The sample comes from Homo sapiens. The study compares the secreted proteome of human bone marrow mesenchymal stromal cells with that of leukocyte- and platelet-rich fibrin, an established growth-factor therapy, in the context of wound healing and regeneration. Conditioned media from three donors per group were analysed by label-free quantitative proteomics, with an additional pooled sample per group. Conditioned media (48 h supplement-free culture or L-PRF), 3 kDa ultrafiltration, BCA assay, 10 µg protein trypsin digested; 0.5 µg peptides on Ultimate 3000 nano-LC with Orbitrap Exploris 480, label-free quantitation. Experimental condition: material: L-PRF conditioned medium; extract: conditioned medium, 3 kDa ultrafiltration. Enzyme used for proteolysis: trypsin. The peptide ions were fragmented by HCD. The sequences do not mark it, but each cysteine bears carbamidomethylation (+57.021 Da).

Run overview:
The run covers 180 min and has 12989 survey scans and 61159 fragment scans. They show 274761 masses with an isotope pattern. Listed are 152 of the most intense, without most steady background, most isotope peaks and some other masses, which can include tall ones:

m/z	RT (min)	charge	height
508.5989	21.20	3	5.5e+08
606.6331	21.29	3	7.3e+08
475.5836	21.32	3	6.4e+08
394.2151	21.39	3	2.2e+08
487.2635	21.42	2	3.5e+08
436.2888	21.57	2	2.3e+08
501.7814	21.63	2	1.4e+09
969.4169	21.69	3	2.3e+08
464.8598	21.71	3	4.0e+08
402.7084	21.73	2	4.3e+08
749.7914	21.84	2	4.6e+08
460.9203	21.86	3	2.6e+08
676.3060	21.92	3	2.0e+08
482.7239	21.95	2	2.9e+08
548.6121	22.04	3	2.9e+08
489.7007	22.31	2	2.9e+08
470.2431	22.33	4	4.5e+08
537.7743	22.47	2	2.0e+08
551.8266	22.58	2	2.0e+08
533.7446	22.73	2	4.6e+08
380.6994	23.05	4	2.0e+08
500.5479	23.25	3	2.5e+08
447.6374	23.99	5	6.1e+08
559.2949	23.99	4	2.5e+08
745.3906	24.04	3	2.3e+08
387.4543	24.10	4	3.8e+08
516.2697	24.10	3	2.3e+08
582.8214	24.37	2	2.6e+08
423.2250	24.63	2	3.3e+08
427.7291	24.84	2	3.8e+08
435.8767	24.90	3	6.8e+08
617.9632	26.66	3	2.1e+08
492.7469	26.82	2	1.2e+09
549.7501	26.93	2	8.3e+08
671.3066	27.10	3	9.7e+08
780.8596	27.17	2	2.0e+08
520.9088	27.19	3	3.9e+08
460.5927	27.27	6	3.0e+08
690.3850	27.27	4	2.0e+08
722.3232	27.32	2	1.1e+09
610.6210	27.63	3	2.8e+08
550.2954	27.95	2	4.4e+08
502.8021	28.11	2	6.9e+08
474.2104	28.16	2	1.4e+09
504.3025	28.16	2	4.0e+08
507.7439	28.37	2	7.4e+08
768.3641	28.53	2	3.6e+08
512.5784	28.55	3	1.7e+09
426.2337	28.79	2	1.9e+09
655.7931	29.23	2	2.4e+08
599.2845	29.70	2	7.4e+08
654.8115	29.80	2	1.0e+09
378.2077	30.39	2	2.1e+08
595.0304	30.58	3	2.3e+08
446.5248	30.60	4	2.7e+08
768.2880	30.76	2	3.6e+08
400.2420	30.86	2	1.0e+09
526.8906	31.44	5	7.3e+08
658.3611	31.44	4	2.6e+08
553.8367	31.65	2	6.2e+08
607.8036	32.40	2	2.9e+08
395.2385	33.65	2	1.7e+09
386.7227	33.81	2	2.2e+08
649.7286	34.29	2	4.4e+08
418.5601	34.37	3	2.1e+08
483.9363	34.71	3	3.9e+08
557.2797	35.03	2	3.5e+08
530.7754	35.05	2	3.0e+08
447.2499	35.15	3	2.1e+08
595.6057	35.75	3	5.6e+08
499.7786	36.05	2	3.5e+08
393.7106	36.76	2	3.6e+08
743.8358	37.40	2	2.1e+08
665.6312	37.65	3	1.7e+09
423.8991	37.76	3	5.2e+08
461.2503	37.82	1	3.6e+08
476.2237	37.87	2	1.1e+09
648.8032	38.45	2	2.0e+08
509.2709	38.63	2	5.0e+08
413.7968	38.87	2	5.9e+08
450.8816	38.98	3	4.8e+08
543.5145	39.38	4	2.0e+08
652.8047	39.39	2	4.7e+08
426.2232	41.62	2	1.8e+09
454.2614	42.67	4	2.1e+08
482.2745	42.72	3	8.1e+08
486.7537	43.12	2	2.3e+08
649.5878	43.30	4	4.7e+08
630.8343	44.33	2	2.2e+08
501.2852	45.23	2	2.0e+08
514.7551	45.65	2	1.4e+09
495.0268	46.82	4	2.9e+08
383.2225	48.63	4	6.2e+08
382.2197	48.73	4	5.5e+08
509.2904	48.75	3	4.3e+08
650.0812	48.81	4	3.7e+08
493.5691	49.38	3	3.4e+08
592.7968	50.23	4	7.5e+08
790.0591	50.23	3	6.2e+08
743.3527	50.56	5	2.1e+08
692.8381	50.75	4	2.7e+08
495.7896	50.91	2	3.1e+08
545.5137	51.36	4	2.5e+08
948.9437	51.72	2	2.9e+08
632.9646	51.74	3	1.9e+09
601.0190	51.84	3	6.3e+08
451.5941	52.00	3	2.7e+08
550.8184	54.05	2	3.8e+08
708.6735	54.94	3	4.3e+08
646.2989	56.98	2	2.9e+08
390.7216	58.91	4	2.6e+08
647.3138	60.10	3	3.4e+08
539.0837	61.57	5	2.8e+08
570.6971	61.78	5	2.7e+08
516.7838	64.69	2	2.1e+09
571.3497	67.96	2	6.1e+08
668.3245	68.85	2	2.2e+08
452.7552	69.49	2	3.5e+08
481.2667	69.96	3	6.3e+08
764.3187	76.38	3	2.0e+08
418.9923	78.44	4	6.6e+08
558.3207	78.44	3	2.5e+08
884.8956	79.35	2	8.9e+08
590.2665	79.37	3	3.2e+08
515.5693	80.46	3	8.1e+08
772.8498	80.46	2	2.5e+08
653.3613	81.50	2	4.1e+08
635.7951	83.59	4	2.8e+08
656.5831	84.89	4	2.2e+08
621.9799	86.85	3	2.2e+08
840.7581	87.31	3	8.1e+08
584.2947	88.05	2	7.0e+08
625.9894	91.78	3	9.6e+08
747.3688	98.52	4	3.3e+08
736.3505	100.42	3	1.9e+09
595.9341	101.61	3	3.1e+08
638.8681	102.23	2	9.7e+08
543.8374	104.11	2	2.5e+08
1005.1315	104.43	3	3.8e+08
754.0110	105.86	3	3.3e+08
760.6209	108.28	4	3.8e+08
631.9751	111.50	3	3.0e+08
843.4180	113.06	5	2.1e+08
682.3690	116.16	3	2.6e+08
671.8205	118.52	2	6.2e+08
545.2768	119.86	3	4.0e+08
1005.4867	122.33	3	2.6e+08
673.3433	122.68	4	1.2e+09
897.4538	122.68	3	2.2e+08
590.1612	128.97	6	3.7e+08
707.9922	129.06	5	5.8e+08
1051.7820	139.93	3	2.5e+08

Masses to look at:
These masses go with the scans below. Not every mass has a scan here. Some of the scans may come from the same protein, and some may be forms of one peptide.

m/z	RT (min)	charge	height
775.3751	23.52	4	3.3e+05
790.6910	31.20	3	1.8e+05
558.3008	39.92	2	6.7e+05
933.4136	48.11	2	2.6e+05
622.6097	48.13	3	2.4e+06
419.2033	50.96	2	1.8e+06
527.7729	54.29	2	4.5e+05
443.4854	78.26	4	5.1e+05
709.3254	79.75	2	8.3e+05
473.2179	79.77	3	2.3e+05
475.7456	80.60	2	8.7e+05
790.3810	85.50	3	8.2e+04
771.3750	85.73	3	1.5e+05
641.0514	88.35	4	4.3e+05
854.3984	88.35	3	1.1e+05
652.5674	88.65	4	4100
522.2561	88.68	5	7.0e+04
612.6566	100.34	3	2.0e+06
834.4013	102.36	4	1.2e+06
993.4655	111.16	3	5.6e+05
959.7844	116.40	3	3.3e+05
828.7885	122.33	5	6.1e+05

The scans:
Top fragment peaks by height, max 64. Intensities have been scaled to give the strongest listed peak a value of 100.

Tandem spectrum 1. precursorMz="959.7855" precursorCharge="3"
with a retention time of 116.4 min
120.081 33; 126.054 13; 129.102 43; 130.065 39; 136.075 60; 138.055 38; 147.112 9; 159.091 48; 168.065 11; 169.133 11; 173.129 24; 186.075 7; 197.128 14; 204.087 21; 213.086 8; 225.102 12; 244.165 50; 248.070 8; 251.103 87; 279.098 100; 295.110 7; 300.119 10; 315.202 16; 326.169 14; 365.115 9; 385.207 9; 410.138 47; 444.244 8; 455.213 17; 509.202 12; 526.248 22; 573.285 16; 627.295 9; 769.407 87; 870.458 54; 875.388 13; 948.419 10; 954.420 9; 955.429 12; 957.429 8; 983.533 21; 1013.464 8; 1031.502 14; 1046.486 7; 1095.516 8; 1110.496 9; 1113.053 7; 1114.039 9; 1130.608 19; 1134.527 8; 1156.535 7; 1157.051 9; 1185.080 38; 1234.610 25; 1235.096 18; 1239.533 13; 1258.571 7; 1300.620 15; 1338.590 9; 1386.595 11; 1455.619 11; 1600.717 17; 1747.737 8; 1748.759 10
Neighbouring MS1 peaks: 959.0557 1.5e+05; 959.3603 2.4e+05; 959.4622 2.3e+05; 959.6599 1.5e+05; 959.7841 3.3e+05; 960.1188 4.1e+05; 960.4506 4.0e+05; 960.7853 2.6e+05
Peak labels: 147.112 y1, 244.165 y2, 315.202 y3, 444.244 y4, 573.285 y5, 769.407 y7, 385.207 y7++, 870.458 y8, 983.533 y9, 1130.608 y10, 1031.502 y18++, 1113.053 y19++, 1185.080 y21++, 1234.610 y22++, 279.098 b2, 410.138 b3, 509.202 b4, 1455.619 b13, 1747.737 b15, 129.102 y1-H2O, 251.103 a2, 169.133 internal-PV-CO, 197.128 internal-PV, 295.110 internal-YM, 326.169 internal-PVE, 455.213 internal-PVEE, 526.248 internal-PVEEA, 120.081 imm(F), 136.075 imm(Y)
Top candidate: DYMVGSYGPRAEEYEFLTPVEEAPK
Probability correct: 0.99

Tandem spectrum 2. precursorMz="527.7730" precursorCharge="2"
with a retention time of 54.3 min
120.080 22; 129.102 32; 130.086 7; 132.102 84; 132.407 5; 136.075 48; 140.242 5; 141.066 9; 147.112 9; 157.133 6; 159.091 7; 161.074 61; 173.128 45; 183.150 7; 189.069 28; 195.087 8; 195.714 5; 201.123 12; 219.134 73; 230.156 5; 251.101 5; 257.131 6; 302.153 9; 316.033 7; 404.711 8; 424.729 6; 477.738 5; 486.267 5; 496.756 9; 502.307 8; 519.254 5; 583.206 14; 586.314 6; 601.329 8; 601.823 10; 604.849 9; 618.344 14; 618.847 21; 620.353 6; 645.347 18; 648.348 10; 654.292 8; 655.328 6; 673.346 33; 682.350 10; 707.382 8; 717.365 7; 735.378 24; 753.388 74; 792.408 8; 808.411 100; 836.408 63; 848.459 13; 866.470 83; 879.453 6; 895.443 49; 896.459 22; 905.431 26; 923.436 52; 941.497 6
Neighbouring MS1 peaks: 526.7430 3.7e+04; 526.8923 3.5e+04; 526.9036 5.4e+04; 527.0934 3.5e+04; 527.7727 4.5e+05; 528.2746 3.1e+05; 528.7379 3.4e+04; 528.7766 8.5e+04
Peak labels: 132.102 y1, 219.134 y2, 682.350 y6, 753.388 y7, 866.470 y8, 189.069 b2, 302.153 b3, 586.314 b6, 673.346 b7, 836.408 b8, 923.436 b9, 201.123 y2-H2O, 735.378 y7-H2O, 848.459 y8-H2O, 424.729 y8-H2O++, 655.328 b7-H2O, 905.431 b9-H2O, 161.074 a2, 645.347 a7, 808.411 a8, 895.443 a9, 519.254 precursor-NH3++, 251.101 internal-SY, 136.075 imm(Y)
Top candidate: GMLARGSYSI
Probability correct: 0.99

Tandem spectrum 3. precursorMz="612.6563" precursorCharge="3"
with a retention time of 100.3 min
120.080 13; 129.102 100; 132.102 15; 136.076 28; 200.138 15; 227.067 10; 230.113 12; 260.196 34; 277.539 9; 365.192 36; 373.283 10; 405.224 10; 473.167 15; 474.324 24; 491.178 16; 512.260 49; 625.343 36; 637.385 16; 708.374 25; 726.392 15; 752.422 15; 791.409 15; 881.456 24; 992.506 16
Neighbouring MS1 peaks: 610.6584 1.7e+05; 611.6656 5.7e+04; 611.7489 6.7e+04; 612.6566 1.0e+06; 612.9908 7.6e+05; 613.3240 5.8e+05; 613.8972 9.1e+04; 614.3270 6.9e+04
Peak labels: 132.102 y1, 260.196 y2, 373.283 y3, 474.324 y4, 637.385 y5, 752.422 y6, 881.456 y7, 365.192 b3, 512.260 b4, 625.343 b5, 726.392 b6, 992.506 y8-NH3, 708.374 b6-H2O, 405.224 b7-H2O++, 200.138 a2, 230.113 internal-TQ, 120.080 imm(F), 136.076 imm(Y)
Top candidate: NLHFLTTQEDYTLKI
Probability correct: 0.99

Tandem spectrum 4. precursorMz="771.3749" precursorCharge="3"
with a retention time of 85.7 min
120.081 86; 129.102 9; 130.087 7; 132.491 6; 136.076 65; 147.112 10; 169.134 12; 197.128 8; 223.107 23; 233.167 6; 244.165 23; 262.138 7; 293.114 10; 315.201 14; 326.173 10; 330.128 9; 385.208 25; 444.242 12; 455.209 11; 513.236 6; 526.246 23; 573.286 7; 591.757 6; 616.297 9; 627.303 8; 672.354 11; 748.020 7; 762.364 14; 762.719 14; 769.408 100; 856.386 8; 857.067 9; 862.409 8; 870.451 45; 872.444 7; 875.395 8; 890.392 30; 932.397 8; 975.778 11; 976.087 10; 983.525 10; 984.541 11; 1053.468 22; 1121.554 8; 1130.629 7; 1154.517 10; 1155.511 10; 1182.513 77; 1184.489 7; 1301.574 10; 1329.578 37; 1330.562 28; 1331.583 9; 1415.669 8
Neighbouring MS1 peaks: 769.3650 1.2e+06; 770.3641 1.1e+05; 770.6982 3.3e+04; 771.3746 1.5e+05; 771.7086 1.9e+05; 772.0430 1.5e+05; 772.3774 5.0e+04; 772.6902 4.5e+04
Against scan 1, the neutral mass is about 565.23 Da lighter. The peaks in common include scan 1's y3, y4, y5, y7, y7++, y8, y9 and y10. Moved by the same mass: that scan's b13 to 890.392 (b8 here), b15 to 1182.513 (b10 here).
Peak labels: 147.112 y1, 244.165 y2, 315.201 y3, 444.242 y4, 573.286 y5, 672.354 y6, 769.408 y7, 385.208 y7++, 870.451 y8, 983.525 y9, 1130.629 y10, 890.392 b8, 1053.468 b9, 1182.513 b10, 591.757 b10++, 1329.578 b11, 129.102 y1-H2O, 130.087 y1-NH3, 223.107 a2, 1301.574 a11, 169.134 internal-PV-CO, 197.128 internal-PV, 293.114 internal-EY, 326.173 internal-PVE, 330.128 internal-AEE, 455.209 internal-PVEE, 526.246 internal-PVEEA, 120.081 imm(F), 136.076 imm(Y)
Top candidate: SYGPRAEEYEFLTPVEEAPK
Probability correct: 0.99

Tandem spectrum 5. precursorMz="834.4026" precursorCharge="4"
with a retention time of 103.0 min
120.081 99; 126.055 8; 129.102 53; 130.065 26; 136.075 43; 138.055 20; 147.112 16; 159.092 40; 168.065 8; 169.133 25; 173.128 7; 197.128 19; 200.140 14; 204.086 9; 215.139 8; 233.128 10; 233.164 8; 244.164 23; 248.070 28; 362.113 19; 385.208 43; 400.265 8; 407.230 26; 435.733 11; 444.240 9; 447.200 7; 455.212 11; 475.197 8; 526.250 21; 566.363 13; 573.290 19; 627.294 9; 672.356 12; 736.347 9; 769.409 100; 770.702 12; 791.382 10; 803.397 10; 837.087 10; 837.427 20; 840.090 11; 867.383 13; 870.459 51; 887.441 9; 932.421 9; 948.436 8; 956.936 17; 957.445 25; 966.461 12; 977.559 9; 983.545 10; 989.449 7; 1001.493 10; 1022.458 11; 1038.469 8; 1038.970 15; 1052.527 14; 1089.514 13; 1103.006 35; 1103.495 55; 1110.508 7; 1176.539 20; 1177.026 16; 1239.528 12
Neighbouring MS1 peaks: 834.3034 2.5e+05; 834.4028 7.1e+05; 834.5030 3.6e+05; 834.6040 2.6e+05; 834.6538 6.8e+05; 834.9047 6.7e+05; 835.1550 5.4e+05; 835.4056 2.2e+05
Against scan 1, the neutral mass is about 457.25 Da heavier. Shared peaks include that scan's y1, y2, y4, y7, y7++, y8 and y9. Moved by the same mass: scan 1's b2 to 736.347 (b6 here), b3 to 867.383 (b7 here), b4 to 966.461 (b8 here).
Peak labels: 147.112 y1, 244.164 y2, 444.240 y4, 672.356 y6, 769.409 y7, 385.208 y7++, 870.459 y8, 435.733 y8++, 983.545 y9, 573.290 b5, 736.347 b6, 867.383 b7, 966.461 b8, 1110.508 b10, 956.936 b17++, 1038.469 b18++, 1103.006 b19++, 1176.539 b20++, 129.102 y1-H2O, 948.436 b8-H2O, 169.133 internal-PV-CO, 197.128 internal-PV, 215.139 internal-LT, 455.212 internal-PVEE, 526.250 internal-PVEEA, 120.081 imm(F), 136.075 imm(Y), 957.445 b17++ iso1, 1038.970 b18++ iso1
Top candidate: IDKTDYMVGSYGPRAEEYEFLTPVEEAPK
Probability correct: 0.99

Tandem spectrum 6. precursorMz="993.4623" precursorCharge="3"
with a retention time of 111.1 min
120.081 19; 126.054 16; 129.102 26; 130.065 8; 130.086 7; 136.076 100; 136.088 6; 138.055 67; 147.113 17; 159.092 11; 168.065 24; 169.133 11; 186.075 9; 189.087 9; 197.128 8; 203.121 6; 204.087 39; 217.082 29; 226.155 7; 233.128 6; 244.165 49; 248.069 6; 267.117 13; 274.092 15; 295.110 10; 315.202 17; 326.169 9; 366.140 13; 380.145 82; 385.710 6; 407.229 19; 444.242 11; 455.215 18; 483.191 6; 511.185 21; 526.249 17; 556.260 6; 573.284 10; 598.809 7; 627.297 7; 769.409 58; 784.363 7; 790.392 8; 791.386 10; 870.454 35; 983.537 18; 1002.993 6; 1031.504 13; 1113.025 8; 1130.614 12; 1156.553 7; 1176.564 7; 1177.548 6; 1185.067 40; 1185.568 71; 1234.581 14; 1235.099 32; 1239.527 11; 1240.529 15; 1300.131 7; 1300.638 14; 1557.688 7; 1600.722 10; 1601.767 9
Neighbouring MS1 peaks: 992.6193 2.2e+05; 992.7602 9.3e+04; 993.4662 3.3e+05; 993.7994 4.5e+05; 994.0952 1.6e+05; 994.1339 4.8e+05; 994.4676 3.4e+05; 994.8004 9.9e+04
Compared with scan 1, the neutral mass is about 101.03 Da heavier. The peaks in common include that scan's y4, y5, y7, y8, y9, y10, y18++ and y21++.
Peak labels: 147.113 y1, 244.165 y2, 315.202 y3, 444.242 y4, 573.284 y5, 769.409 y7, 870.454 y8, 983.537 y9, 1130.614 y10, 1002.993 y17++, 1031.504 y18++, 1113.025 y19++, 1156.553 y20++, 1185.067 y21++, 1300.131 y23++, 217.082 b2, 380.145 b3, 511.185 b4, 129.102 y1-H2O, 130.086 y1-NH3, 226.155 y2-H2O, 556.260 y5-NH3, 1176.564 y21-NH3++, 189.087 a2, 483.191 a4, 169.133 internal-PV-CO, 197.128 internal-PV, 267.117 internal-YM-CO, 295.110 internal-YM, 326.169 internal-PVE, 455.215 internal-PVEE, 526.249 internal-PVEEA, 120.081 imm(F), 136.076 imm(Y), 1185.568 y21++ iso1, 1300.638 y23++ iso1
Top candidate: TDYMVGSYGPRAEEYEFLTPVEEAPK
Probability correct: 0.99

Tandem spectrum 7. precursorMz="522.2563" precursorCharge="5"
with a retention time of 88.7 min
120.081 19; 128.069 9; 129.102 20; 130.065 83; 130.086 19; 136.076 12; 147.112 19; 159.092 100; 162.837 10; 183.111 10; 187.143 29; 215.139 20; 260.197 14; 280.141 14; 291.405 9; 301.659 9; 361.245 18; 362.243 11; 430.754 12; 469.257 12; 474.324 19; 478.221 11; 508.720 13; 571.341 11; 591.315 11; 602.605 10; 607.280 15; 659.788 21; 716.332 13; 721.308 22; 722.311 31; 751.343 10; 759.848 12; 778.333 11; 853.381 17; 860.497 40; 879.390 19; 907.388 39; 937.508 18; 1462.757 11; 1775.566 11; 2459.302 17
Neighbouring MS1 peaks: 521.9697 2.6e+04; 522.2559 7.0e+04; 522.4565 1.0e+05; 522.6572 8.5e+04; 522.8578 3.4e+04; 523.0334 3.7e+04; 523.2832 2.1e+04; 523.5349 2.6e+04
Peak labels: 147.112 y1, 260.197 y2, 361.245 y3, 474.324 y4, 607.280 b5, 722.311 b6, 659.788 b11++, 716.332 b12++, 759.848 b13++, 129.102 y1-H2O, 130.086 y1-NH3, 571.341 y5-NH3, 751.343 b13-NH3++, 120.081 imm(F), 159.092 imm(W)
Top candidate: SRFTDDDKTDHLSWEWNLTIK
Probability correct: 0.90

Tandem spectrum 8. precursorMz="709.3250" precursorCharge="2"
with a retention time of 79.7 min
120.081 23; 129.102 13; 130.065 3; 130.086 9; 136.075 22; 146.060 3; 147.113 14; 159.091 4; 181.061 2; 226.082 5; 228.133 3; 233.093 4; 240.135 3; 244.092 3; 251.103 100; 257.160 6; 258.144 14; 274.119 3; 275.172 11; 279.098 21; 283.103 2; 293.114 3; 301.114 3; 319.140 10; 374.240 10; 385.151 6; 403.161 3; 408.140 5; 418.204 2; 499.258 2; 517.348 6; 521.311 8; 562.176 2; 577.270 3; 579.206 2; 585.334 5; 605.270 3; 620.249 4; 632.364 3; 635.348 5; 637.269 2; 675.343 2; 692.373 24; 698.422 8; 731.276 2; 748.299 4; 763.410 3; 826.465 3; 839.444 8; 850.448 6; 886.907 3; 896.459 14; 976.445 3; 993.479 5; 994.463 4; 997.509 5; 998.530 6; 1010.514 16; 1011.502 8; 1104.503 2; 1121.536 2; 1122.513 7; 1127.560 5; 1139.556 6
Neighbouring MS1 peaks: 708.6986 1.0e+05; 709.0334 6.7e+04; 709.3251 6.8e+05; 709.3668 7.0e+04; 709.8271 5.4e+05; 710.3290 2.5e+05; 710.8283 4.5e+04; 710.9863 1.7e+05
Peak labels: 147.113 y1, 275.172 y2, 374.240 y3, 521.311 y4, 635.348 y5, 692.373 y6, 839.444 y7, 896.459 y8, 1010.514 y9, 1139.556 y10, 279.098 b2, 408.140 b3, 579.206 b5, 129.102 y1-H2O, 130.086 y1-NH3, 257.160 y2-H2O, 258.144 y2-NH3, 675.343 y6-NH3, 993.479 y9-NH3, 1121.536 y10-H2O, 1122.513 y10-NH3, 562.176 b5-NH3, 251.103 a2, 226.082 internal-EN-H2O, 228.133 internal-VQ, 244.092 internal-EN, 283.103 internal-ENG-H2O, 293.114 internal-YE, 301.114 internal-ENG, 319.140 internal-NGF, 120.081 imm(F), 136.075 imm(Y)
Top candidate: DYENGFGNFVQK
Probability correct: 0.99

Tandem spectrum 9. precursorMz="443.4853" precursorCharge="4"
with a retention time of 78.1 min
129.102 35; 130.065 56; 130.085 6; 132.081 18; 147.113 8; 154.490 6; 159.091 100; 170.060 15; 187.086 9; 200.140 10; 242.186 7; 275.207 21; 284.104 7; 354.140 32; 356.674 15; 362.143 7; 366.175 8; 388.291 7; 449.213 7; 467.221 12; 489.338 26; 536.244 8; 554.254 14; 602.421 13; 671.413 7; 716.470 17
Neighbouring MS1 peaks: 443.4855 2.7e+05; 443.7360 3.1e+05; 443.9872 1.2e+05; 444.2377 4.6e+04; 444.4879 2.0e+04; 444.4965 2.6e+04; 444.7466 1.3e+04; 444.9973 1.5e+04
Peak labels: 147.113 y1, 275.207 y2, 388.291 y3, 489.338 y4, 602.421 y5, 716.470 y6, 354.140 b3, 467.221 b4, 554.254 b5, 129.102 y1-H2O, 130.085 y1-NH3, 449.213 b4-H2O, 536.244 b5-H2O, 242.186 internal-IK, 366.175 internal-DHL, 159.091 imm(W)
Top candidate: TDHLSWEWNLTIKK
Probability correct: 0.99

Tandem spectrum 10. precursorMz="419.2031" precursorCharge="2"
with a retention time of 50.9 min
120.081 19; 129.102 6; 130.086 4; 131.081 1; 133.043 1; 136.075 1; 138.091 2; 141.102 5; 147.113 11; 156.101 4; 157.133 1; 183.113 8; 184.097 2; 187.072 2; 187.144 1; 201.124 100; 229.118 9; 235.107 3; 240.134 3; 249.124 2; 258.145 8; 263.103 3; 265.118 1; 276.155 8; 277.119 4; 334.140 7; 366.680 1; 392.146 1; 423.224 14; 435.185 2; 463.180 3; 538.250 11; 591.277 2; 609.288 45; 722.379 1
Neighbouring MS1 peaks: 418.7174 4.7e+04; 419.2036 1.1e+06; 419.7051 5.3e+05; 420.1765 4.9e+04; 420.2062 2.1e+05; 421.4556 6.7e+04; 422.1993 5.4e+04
Peak labels: 147.113 y1, 276.155 y2, 423.224 y3, 538.250 y4, 609.288 y5, 229.118 b2, 129.102 y1-H2O, 130.086 y1-NH3, 258.145 y2-H2O, 591.277 y5-H2O, 201.124 a2, 187.072 internal-AD, 235.107 internal-DF-CO, 249.124 internal-FE-CO, 263.103 internal-DF, 277.119 internal-FE, 334.140 internal-ADF, 392.146 internal-DFE, 463.180 internal-ADFE, 120.081 imm(F)
Top candidate: DLADFEK
Probability correct: 0.99

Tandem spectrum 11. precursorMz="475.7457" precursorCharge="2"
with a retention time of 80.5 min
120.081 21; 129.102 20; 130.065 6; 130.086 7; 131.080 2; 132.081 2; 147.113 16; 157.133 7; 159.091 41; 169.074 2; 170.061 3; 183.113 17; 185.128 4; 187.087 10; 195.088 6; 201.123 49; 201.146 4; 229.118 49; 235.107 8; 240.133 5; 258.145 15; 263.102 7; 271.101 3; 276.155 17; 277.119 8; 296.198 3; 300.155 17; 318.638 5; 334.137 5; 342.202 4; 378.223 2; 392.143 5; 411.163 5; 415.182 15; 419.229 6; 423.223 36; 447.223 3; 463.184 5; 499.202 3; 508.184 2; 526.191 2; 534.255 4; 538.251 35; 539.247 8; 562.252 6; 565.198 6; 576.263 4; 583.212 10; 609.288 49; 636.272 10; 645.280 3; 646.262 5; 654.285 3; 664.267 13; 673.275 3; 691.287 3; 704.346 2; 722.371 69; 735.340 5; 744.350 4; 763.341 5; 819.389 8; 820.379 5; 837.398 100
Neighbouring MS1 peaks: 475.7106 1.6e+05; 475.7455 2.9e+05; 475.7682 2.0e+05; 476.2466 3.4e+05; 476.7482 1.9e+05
Relative to scan 10, this peptide measures about 113.09 Da heavier. Recurring here: scan 10's y1, y2, y3, y4 and y5. Shifted by that mass: that scan's b2 to 342.202 (b3 here).
Peak labels: 147.113 y1, 276.155 y2, 423.223 y3, 538.251 y4, 609.288 y5, 722.371 y6, 837.398 y7, 229.118 b2, 342.202 b3, 129.102 y1-H2O, 130.086 y1-NH3, 258.145 y2-H2O, 819.389 y7-H2O, 820.379 y7-NH3, 201.123 a2, 157.133 internal-LA-CO, 185.128 internal-LA, 235.107 internal-DF-CO, 263.102 internal-DF, 277.119 internal-FE, 300.155 internal-DLA, 334.137 internal-ADF, 392.143 internal-DFE, 415.182 internal-DLAD, 447.223 internal-LADF, 463.184 internal-ADFE, 120.081 imm(F)
Top candidate: IDLADFEK
Probability correct: 0.99

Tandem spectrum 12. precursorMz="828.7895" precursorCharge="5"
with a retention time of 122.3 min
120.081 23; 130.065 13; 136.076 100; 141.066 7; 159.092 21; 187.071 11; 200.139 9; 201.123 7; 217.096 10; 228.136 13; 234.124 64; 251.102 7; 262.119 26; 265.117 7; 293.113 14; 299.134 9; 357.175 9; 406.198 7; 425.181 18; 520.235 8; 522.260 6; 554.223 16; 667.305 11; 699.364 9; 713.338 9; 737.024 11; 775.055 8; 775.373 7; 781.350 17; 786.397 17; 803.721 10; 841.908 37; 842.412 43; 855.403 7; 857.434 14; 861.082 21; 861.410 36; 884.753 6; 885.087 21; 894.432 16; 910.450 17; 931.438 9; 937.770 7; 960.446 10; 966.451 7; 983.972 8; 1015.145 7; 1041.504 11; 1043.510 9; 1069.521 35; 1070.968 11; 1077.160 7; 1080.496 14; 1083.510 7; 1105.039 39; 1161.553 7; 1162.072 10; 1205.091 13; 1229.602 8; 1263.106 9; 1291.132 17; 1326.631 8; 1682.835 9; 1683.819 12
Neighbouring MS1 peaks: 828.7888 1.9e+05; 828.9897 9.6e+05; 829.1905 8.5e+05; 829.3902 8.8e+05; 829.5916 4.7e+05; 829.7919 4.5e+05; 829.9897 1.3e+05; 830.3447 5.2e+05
Peak labels: 699.364 y5, 786.397 y6, 857.434 y7, 1043.510 y8, 522.260 y8++, 1229.602 y9, 1682.835 y13, 841.908 y13++, 910.450 y14++, 983.972 y15++, 1069.521 y17++, 713.338 y17+++, 1105.039 y18++, 737.024 y18+++, 1161.553 y19++, 1205.091 y20++, 803.721 y20+++, 1291.132 y22++, 861.082 y22+++, 1326.631 y23++, 884.753 y23+++, 966.451 y26+++, 262.119 b2, 425.181 b3, 554.223 b4, 667.305 b5, 781.350 b6, 894.432 b7, 1080.496 b9, 234.124 a2, 187.071 internal-GE, 200.139 internal-LN-CO, 201.123 internal-SL, 228.136 internal-LN, 251.102 internal-YS, 265.117 internal-YE-CO, 293.113 internal-YE, 357.175 internal-ELN, 406.198 internal-YEL, 520.235 internal-YELN, 120.081 imm(F), 136.076 imm(Y), 159.092 imm(W), 842.412 y13++ iso1, 861.410 y22+++ iso1
Top candidate: NFYELNIGEYSGTAGDSLAGNFHPEVQWWASHQRMK
Probability correct: 0.99

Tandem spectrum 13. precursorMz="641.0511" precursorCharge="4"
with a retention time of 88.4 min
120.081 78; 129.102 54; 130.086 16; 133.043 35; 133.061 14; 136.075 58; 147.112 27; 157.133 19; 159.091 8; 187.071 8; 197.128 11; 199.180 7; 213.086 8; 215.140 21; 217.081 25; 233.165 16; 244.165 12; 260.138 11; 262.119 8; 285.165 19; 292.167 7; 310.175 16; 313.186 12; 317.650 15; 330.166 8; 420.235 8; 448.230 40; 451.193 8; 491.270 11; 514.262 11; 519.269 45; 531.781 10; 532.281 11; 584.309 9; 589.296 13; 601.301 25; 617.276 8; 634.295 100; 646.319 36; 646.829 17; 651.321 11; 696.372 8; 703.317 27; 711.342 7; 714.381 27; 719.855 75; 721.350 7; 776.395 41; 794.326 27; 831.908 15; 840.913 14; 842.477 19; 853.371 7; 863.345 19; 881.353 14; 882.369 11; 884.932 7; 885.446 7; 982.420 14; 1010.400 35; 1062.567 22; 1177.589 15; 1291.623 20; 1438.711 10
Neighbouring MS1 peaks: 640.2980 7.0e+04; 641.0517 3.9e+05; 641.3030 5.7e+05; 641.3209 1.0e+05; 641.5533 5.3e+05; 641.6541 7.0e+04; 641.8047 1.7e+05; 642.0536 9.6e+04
Peak labels: 147.112 y1, 310.175 y2, 514.262 y4, 601.301 y5, 714.381 y6, 842.477 y7, 1062.567 y9, 531.781 y9++, 1177.589 y10, 589.296 y10++, 1291.623 y11, 646.319 y11++, 1438.711 y12, 719.855 y12++, 776.395 y13++, 840.913 y14++, 285.165 b2, 448.230 b3, 519.269 b4, 260.138 b4++, 634.295 b5, 317.650 b5++, 794.326 b6, 881.353 b7, 1010.400 b8, 129.102 y1-H2O, 130.086 y1-NH3, 292.167 y2-H2O, 696.372 y6-H2O, 711.342 y12-NH3++, 831.908 y14-H2O++, 617.276 b5-NH3, 863.345 b7-H2O, 420.235 a3, 491.270 a4, 187.071 internal-AD, 217.081 internal-SE, 262.119 internal-FN, 330.166 internal-SEI, 120.081 imm(F), 133.043 imm(C(cam)), 136.075 imm(Y), 532.281 y9++ iso1
Top candidate: RQYADCSEIFNDGYKLSGFYK
Probability correct: 0.99

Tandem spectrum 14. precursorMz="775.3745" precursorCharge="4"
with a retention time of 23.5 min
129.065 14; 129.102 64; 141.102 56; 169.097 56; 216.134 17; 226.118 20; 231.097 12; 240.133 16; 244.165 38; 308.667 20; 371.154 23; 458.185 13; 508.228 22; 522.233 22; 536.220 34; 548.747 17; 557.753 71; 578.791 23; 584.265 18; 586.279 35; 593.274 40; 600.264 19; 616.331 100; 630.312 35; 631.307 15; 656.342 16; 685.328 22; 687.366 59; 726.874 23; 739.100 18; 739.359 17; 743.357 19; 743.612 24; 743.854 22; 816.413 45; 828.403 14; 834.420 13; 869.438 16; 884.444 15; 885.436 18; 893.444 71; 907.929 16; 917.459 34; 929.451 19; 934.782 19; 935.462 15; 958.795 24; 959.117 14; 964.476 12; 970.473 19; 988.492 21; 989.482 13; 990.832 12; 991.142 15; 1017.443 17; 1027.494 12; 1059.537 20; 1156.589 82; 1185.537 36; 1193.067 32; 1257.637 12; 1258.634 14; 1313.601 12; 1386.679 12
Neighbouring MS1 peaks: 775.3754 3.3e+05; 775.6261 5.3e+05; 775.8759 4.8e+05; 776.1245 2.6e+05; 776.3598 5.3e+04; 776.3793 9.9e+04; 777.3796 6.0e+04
Peak labels: 244.165 y2, 616.331 y6, 308.667 y6++, 687.366 y7, 816.413 y8, 917.459 y9, 988.492 y10, 1059.537 y11, 1156.589 y12, 578.791 y12++, 1257.637 y13, 1386.679 y14, 893.444 y18++, 964.476 y20++, 1193.067 y25++, 934.782 y29+++, 743.357 y31++++, 129.065 b2, 226.118 b3, 1313.601 b15, 828.403 b27+++, 129.102 y1-H2O, 970.473 y10-H2O, 685.328 y14-NH3++, 884.444 y18-H2O++, 141.102 internal-AP-CO, 169.097 internal-AP, 216.134 internal-SK, 231.097 internal-ET, 240.133 internal-APA, 371.154 internal-PASD, 458.185 internal-PASDS, 586.279 internal-PASDSK, 630.312 internal-PSSKET, 743.612 y31++++ iso1, 1258.634 y13 iso1
Top candidate: GAPASDSKPGSSEAAPSSKETPAATEAPSSTPK
Probability correct: 0.99

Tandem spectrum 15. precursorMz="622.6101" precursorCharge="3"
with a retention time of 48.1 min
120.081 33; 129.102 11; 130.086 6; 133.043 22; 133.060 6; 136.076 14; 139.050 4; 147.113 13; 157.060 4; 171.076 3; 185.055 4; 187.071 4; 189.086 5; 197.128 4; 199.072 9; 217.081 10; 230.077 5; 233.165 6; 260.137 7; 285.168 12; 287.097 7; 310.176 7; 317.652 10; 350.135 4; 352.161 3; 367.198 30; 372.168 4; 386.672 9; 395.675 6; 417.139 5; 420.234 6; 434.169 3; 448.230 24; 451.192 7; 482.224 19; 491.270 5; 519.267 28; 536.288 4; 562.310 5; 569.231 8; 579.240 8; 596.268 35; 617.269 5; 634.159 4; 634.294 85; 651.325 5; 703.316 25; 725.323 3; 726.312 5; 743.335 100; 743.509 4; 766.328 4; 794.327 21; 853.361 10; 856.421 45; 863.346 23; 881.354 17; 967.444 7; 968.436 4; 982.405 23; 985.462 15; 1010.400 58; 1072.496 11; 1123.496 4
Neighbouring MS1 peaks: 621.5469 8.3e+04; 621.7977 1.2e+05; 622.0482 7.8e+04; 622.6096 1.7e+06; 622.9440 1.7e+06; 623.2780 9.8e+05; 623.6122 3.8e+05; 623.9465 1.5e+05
Against scan 13, this peptide measures about 695.37 Da lighter. Shared peaks include that scan's b4++, b5, b5++, b6, b7, b8, y1 and y2. Shifted by that mass, divided by the ion's charge: that scan's y9 to 367.198 (y3 here), y10 to 482.224 (y4 here), y11 to 596.268 (y5 here), y12 to 743.335 (y6 here), y12++ to 372.168 (y6++ here).
Peak labels: 147.113 y1, 310.176 y2, 367.198 y3, 482.224 y4, 596.268 y5, 743.335 y6, 372.168 y6++, 856.421 y7, 985.462 y8, 1072.496 y9, 285.168 b2, 448.230 b3, 519.267 b4, 260.137 b4++, 634.294 b5, 317.652 b5++, 794.327 b6, 881.354 b7, 1010.400 b8, 129.102 y1-H2O, 130.086 y1-NH3, 579.240 y5-NH3, 725.323 y6-H2O, 726.312 y6-NH3, 967.444 y8-H2O, 968.436 y8-NH3, 617.269 b5-NH3, 863.346 b7-H2O, 420.234 a3, 491.270 a4, 766.328 a6, 853.361 a7, 982.405 a8, 187.071 internal-AD, 189.086 internal-SE-CO, 199.072 internal-SE-H2O, 217.081 internal-SE, 230.077 internal-ND, 287.097 internal-NDG, 350.135 internal-YAD, 434.169 internal-FNDG, 120.081 imm(F), 133.043 imm(C(cam)), 136.076 imm(Y)
Top candidate: RQYADCSEIFNDGYK
Probability correct: 0.99

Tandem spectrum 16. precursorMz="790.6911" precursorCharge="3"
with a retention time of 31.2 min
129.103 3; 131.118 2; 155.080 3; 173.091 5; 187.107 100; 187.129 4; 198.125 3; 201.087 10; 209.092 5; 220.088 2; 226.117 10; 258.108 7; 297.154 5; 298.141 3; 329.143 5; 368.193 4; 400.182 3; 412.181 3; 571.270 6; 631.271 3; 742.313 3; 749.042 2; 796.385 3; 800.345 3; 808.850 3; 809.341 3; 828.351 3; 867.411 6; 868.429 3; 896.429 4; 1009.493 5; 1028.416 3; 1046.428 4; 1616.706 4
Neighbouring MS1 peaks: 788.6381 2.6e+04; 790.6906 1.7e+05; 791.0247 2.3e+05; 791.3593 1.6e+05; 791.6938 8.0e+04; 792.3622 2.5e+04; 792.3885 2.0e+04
Peak labels: 187.107 y2, 201.087 b2, 258.108 b3, 329.143 b4, 400.182 b5, 1046.428 b11, 1616.706 b16, 808.850 b16++, 298.141 y3-H2O, 1028.416 b11-H2O, 173.091 a2, 198.125 internal-PQ-CO, 226.117 internal-PQ, 297.154 internal-PQA, 368.193 internal-PQAA, 571.270 internal-PKESE
Top candidate: AEGAATEEEGTPKESEPQAAAEPA
Probability correct: 0.90

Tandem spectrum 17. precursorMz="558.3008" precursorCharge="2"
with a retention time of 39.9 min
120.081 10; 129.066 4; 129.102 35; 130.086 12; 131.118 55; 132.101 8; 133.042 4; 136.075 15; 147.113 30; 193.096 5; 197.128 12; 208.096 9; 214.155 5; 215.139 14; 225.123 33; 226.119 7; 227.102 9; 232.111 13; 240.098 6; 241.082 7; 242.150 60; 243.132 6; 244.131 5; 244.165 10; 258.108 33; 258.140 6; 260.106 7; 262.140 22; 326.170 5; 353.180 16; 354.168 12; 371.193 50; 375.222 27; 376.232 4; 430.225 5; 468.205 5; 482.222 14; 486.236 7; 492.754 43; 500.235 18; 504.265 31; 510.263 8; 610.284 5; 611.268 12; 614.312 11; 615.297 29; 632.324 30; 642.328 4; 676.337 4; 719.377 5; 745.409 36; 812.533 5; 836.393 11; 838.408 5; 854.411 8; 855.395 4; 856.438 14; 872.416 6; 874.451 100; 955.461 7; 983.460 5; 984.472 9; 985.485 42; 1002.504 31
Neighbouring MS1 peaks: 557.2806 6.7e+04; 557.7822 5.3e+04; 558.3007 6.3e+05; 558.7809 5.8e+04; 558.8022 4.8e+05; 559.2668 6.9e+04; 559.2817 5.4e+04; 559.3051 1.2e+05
Peak labels: 147.113 y1, 262.140 y2, 375.222 y3, 504.265 y4, 632.324 y5, 745.409 y6, 874.451 y7, 1002.504 y8, 242.150 b2, 371.193 b3, 129.102 y1-H2O, 130.086 y1-NH3, 244.131 y2-H2O, 614.312 y5-H2O, 615.297 y5-NH3, 856.438 y7-H2O, 985.485 y8-NH3, 492.754 y8-H2O++, 225.123 b2-NH3, 353.180 b3-H2O, 354.168 b3-NH3, 214.155 a2, 215.139 internal-EI-CO, 240.098 internal-QE-H2O, 243.132 internal-EI, 258.108 internal-QE, 500.235 internal-EIQE
Top candidate: IQEIQELDK
Probability correct: 0.99

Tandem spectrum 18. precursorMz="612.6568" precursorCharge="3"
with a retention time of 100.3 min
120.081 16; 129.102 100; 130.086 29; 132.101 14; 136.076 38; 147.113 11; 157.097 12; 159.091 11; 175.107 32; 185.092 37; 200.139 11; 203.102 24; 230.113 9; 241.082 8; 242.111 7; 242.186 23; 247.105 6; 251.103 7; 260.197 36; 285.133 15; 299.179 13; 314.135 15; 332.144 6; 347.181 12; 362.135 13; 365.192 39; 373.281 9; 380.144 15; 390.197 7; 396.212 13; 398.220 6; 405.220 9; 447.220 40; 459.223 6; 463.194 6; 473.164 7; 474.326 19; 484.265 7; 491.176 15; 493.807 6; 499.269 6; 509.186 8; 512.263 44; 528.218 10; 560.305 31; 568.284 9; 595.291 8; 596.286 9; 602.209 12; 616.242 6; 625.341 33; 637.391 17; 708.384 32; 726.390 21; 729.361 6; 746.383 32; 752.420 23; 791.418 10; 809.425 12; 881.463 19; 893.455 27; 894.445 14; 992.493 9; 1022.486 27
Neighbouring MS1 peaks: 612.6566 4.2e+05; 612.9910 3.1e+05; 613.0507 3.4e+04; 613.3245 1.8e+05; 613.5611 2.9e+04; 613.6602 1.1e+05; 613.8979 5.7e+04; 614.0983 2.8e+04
The same precursor as scan 3 and at about the same time. Recurring here: scan 3's b6, y1, y2, y3, y4, y5, y6 and y7.
Peak labels: 132.101 y1, 260.197 y2, 373.281 y3, 474.326 y4, 637.391 y5, 752.420 y6, 881.463 y7, 365.192 b3, 512.263 b4, 625.341 b5, 726.390 b6, 242.186 y2-H2O, 992.493 y8-NH3, 347.181 b3-H2O, 708.384 b6-H2O, 809.425 b7-H2O, 405.220 b7-H2O++, 200.139 a2, 484.265 a4, 362.135 internal-DYT-H2O, 380.144 internal-DYT, 398.220 internal-LHF, 499.269 internal-HFLT, 509.186 internal-EDYT, 120.081 imm(F), 136.076 imm(Y)
Top candidate: NLHFLTTQEDYTLKI
Probability correct: 0.99

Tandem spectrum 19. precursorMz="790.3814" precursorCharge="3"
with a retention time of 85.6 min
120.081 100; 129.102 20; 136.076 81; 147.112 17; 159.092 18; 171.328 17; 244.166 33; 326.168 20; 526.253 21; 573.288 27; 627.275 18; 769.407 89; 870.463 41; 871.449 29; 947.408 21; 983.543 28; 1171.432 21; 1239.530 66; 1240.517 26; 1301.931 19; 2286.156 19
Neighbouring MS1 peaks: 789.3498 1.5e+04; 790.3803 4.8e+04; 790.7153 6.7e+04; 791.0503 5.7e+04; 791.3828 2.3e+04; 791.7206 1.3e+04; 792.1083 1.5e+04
Relative to scan 4, this peptide measures about 57.02 Da heavier. The peaks in common include scan 4's y1, y2, y5, y7, y8 and y9. Shifted by that mass: scan 4's b8 to 947.408 (b9 here), b10 to 1239.530 (b11 here).
Peak labels: 147.112 y1, 244.166 y2, 573.288 y5, 769.407 y7, 870.463 y8, 983.543 y9, 947.408 b9, 1239.530 b11, 129.102 y1-H2O, 526.253 internal-PVEEA, 120.081 imm(F), 136.076 imm(Y)
Top candidate: GSYGPRAEEYEFLTPVEEAPK
Probability correct: 0.90

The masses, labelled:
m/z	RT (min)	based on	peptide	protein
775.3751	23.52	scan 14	GAPASDSKPGSSEAAPSSKETPAATEAPSSTPK	BASP1
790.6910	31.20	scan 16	AEGAATEEEGTPKESEPQAAAEPA	BASP1
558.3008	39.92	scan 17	IQEIQELDK	ARHGDIA
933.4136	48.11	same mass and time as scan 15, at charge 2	RQYADCSEIFNDGYK	FGL1
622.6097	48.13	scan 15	RQYADCSEIFNDGYK	FGL1
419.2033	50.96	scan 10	DLADFEK	FGL1
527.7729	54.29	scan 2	GMLARGSYSI	ARHGDIA
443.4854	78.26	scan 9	TDHLSWEWNLTIKK	ARHGDIA
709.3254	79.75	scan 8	DYENGFGNFVQK	FGL1
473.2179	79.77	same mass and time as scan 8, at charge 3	DYENGFGNFVQK	FGL1
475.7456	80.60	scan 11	IDLADFEK	FGL1
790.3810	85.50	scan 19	GSYGPRAEEYEFLTPVEEAPK	ARHGDIA
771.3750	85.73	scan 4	SYGPRAEEYEFLTPVEEAPK	ARHGDIA
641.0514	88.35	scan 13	RQYADCSEIFNDGYKLSGFYK	FGL1
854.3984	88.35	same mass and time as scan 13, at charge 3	RQYADCSEIFNDGYKLSGFYK	FGL1
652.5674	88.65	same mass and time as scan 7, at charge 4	SRFTDDDKTDHLSWEWNLTIK	ARHGDIA
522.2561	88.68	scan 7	SRFTDDDKTDHLSWEWNLTIK	ARHGDIA
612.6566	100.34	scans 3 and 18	NLHFLTTQEDYTLKI	FGL1
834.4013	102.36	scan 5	IDKTDYMVGSYGPRAEEYEFLTPVEEAPK	ARHGDIA
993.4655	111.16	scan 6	TDYMVGSYGPRAEEYEFLTPVEEAPK	ARHGDIA
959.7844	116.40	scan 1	DYMVGSYGPRAEEYEFLTPVEEAPK	ARHGDIA
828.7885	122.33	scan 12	NFYELNIGEYSGTAGDSLAGNFHPEVQWWASHQRMK	FGL1

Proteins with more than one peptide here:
- Scans 1, 2, 4, 5, 6, 7, 9, 17 and 19: 9 peptides of Rho GDP-dissociation inhibitor 1 (ARHGDIA, P52565). These scans cover residues 35-43, 139-177 and 179-200 of its 204 residues.
- Scans 3, 8, 10, 11, 12, 13, 15 and 18: 7 peptides of Fibrinogen-like protein 1 (FGL1, Q08830). These scans cover residues 78-98, 139-150, 160-181 and 198-233 of its 312 residues.
- Scans 14 and 16: 2 peptides of Brain acid soluble protein 1 (BASP1, P80723). These scans cover residues 26-49 and 166-198 of its 227 residues.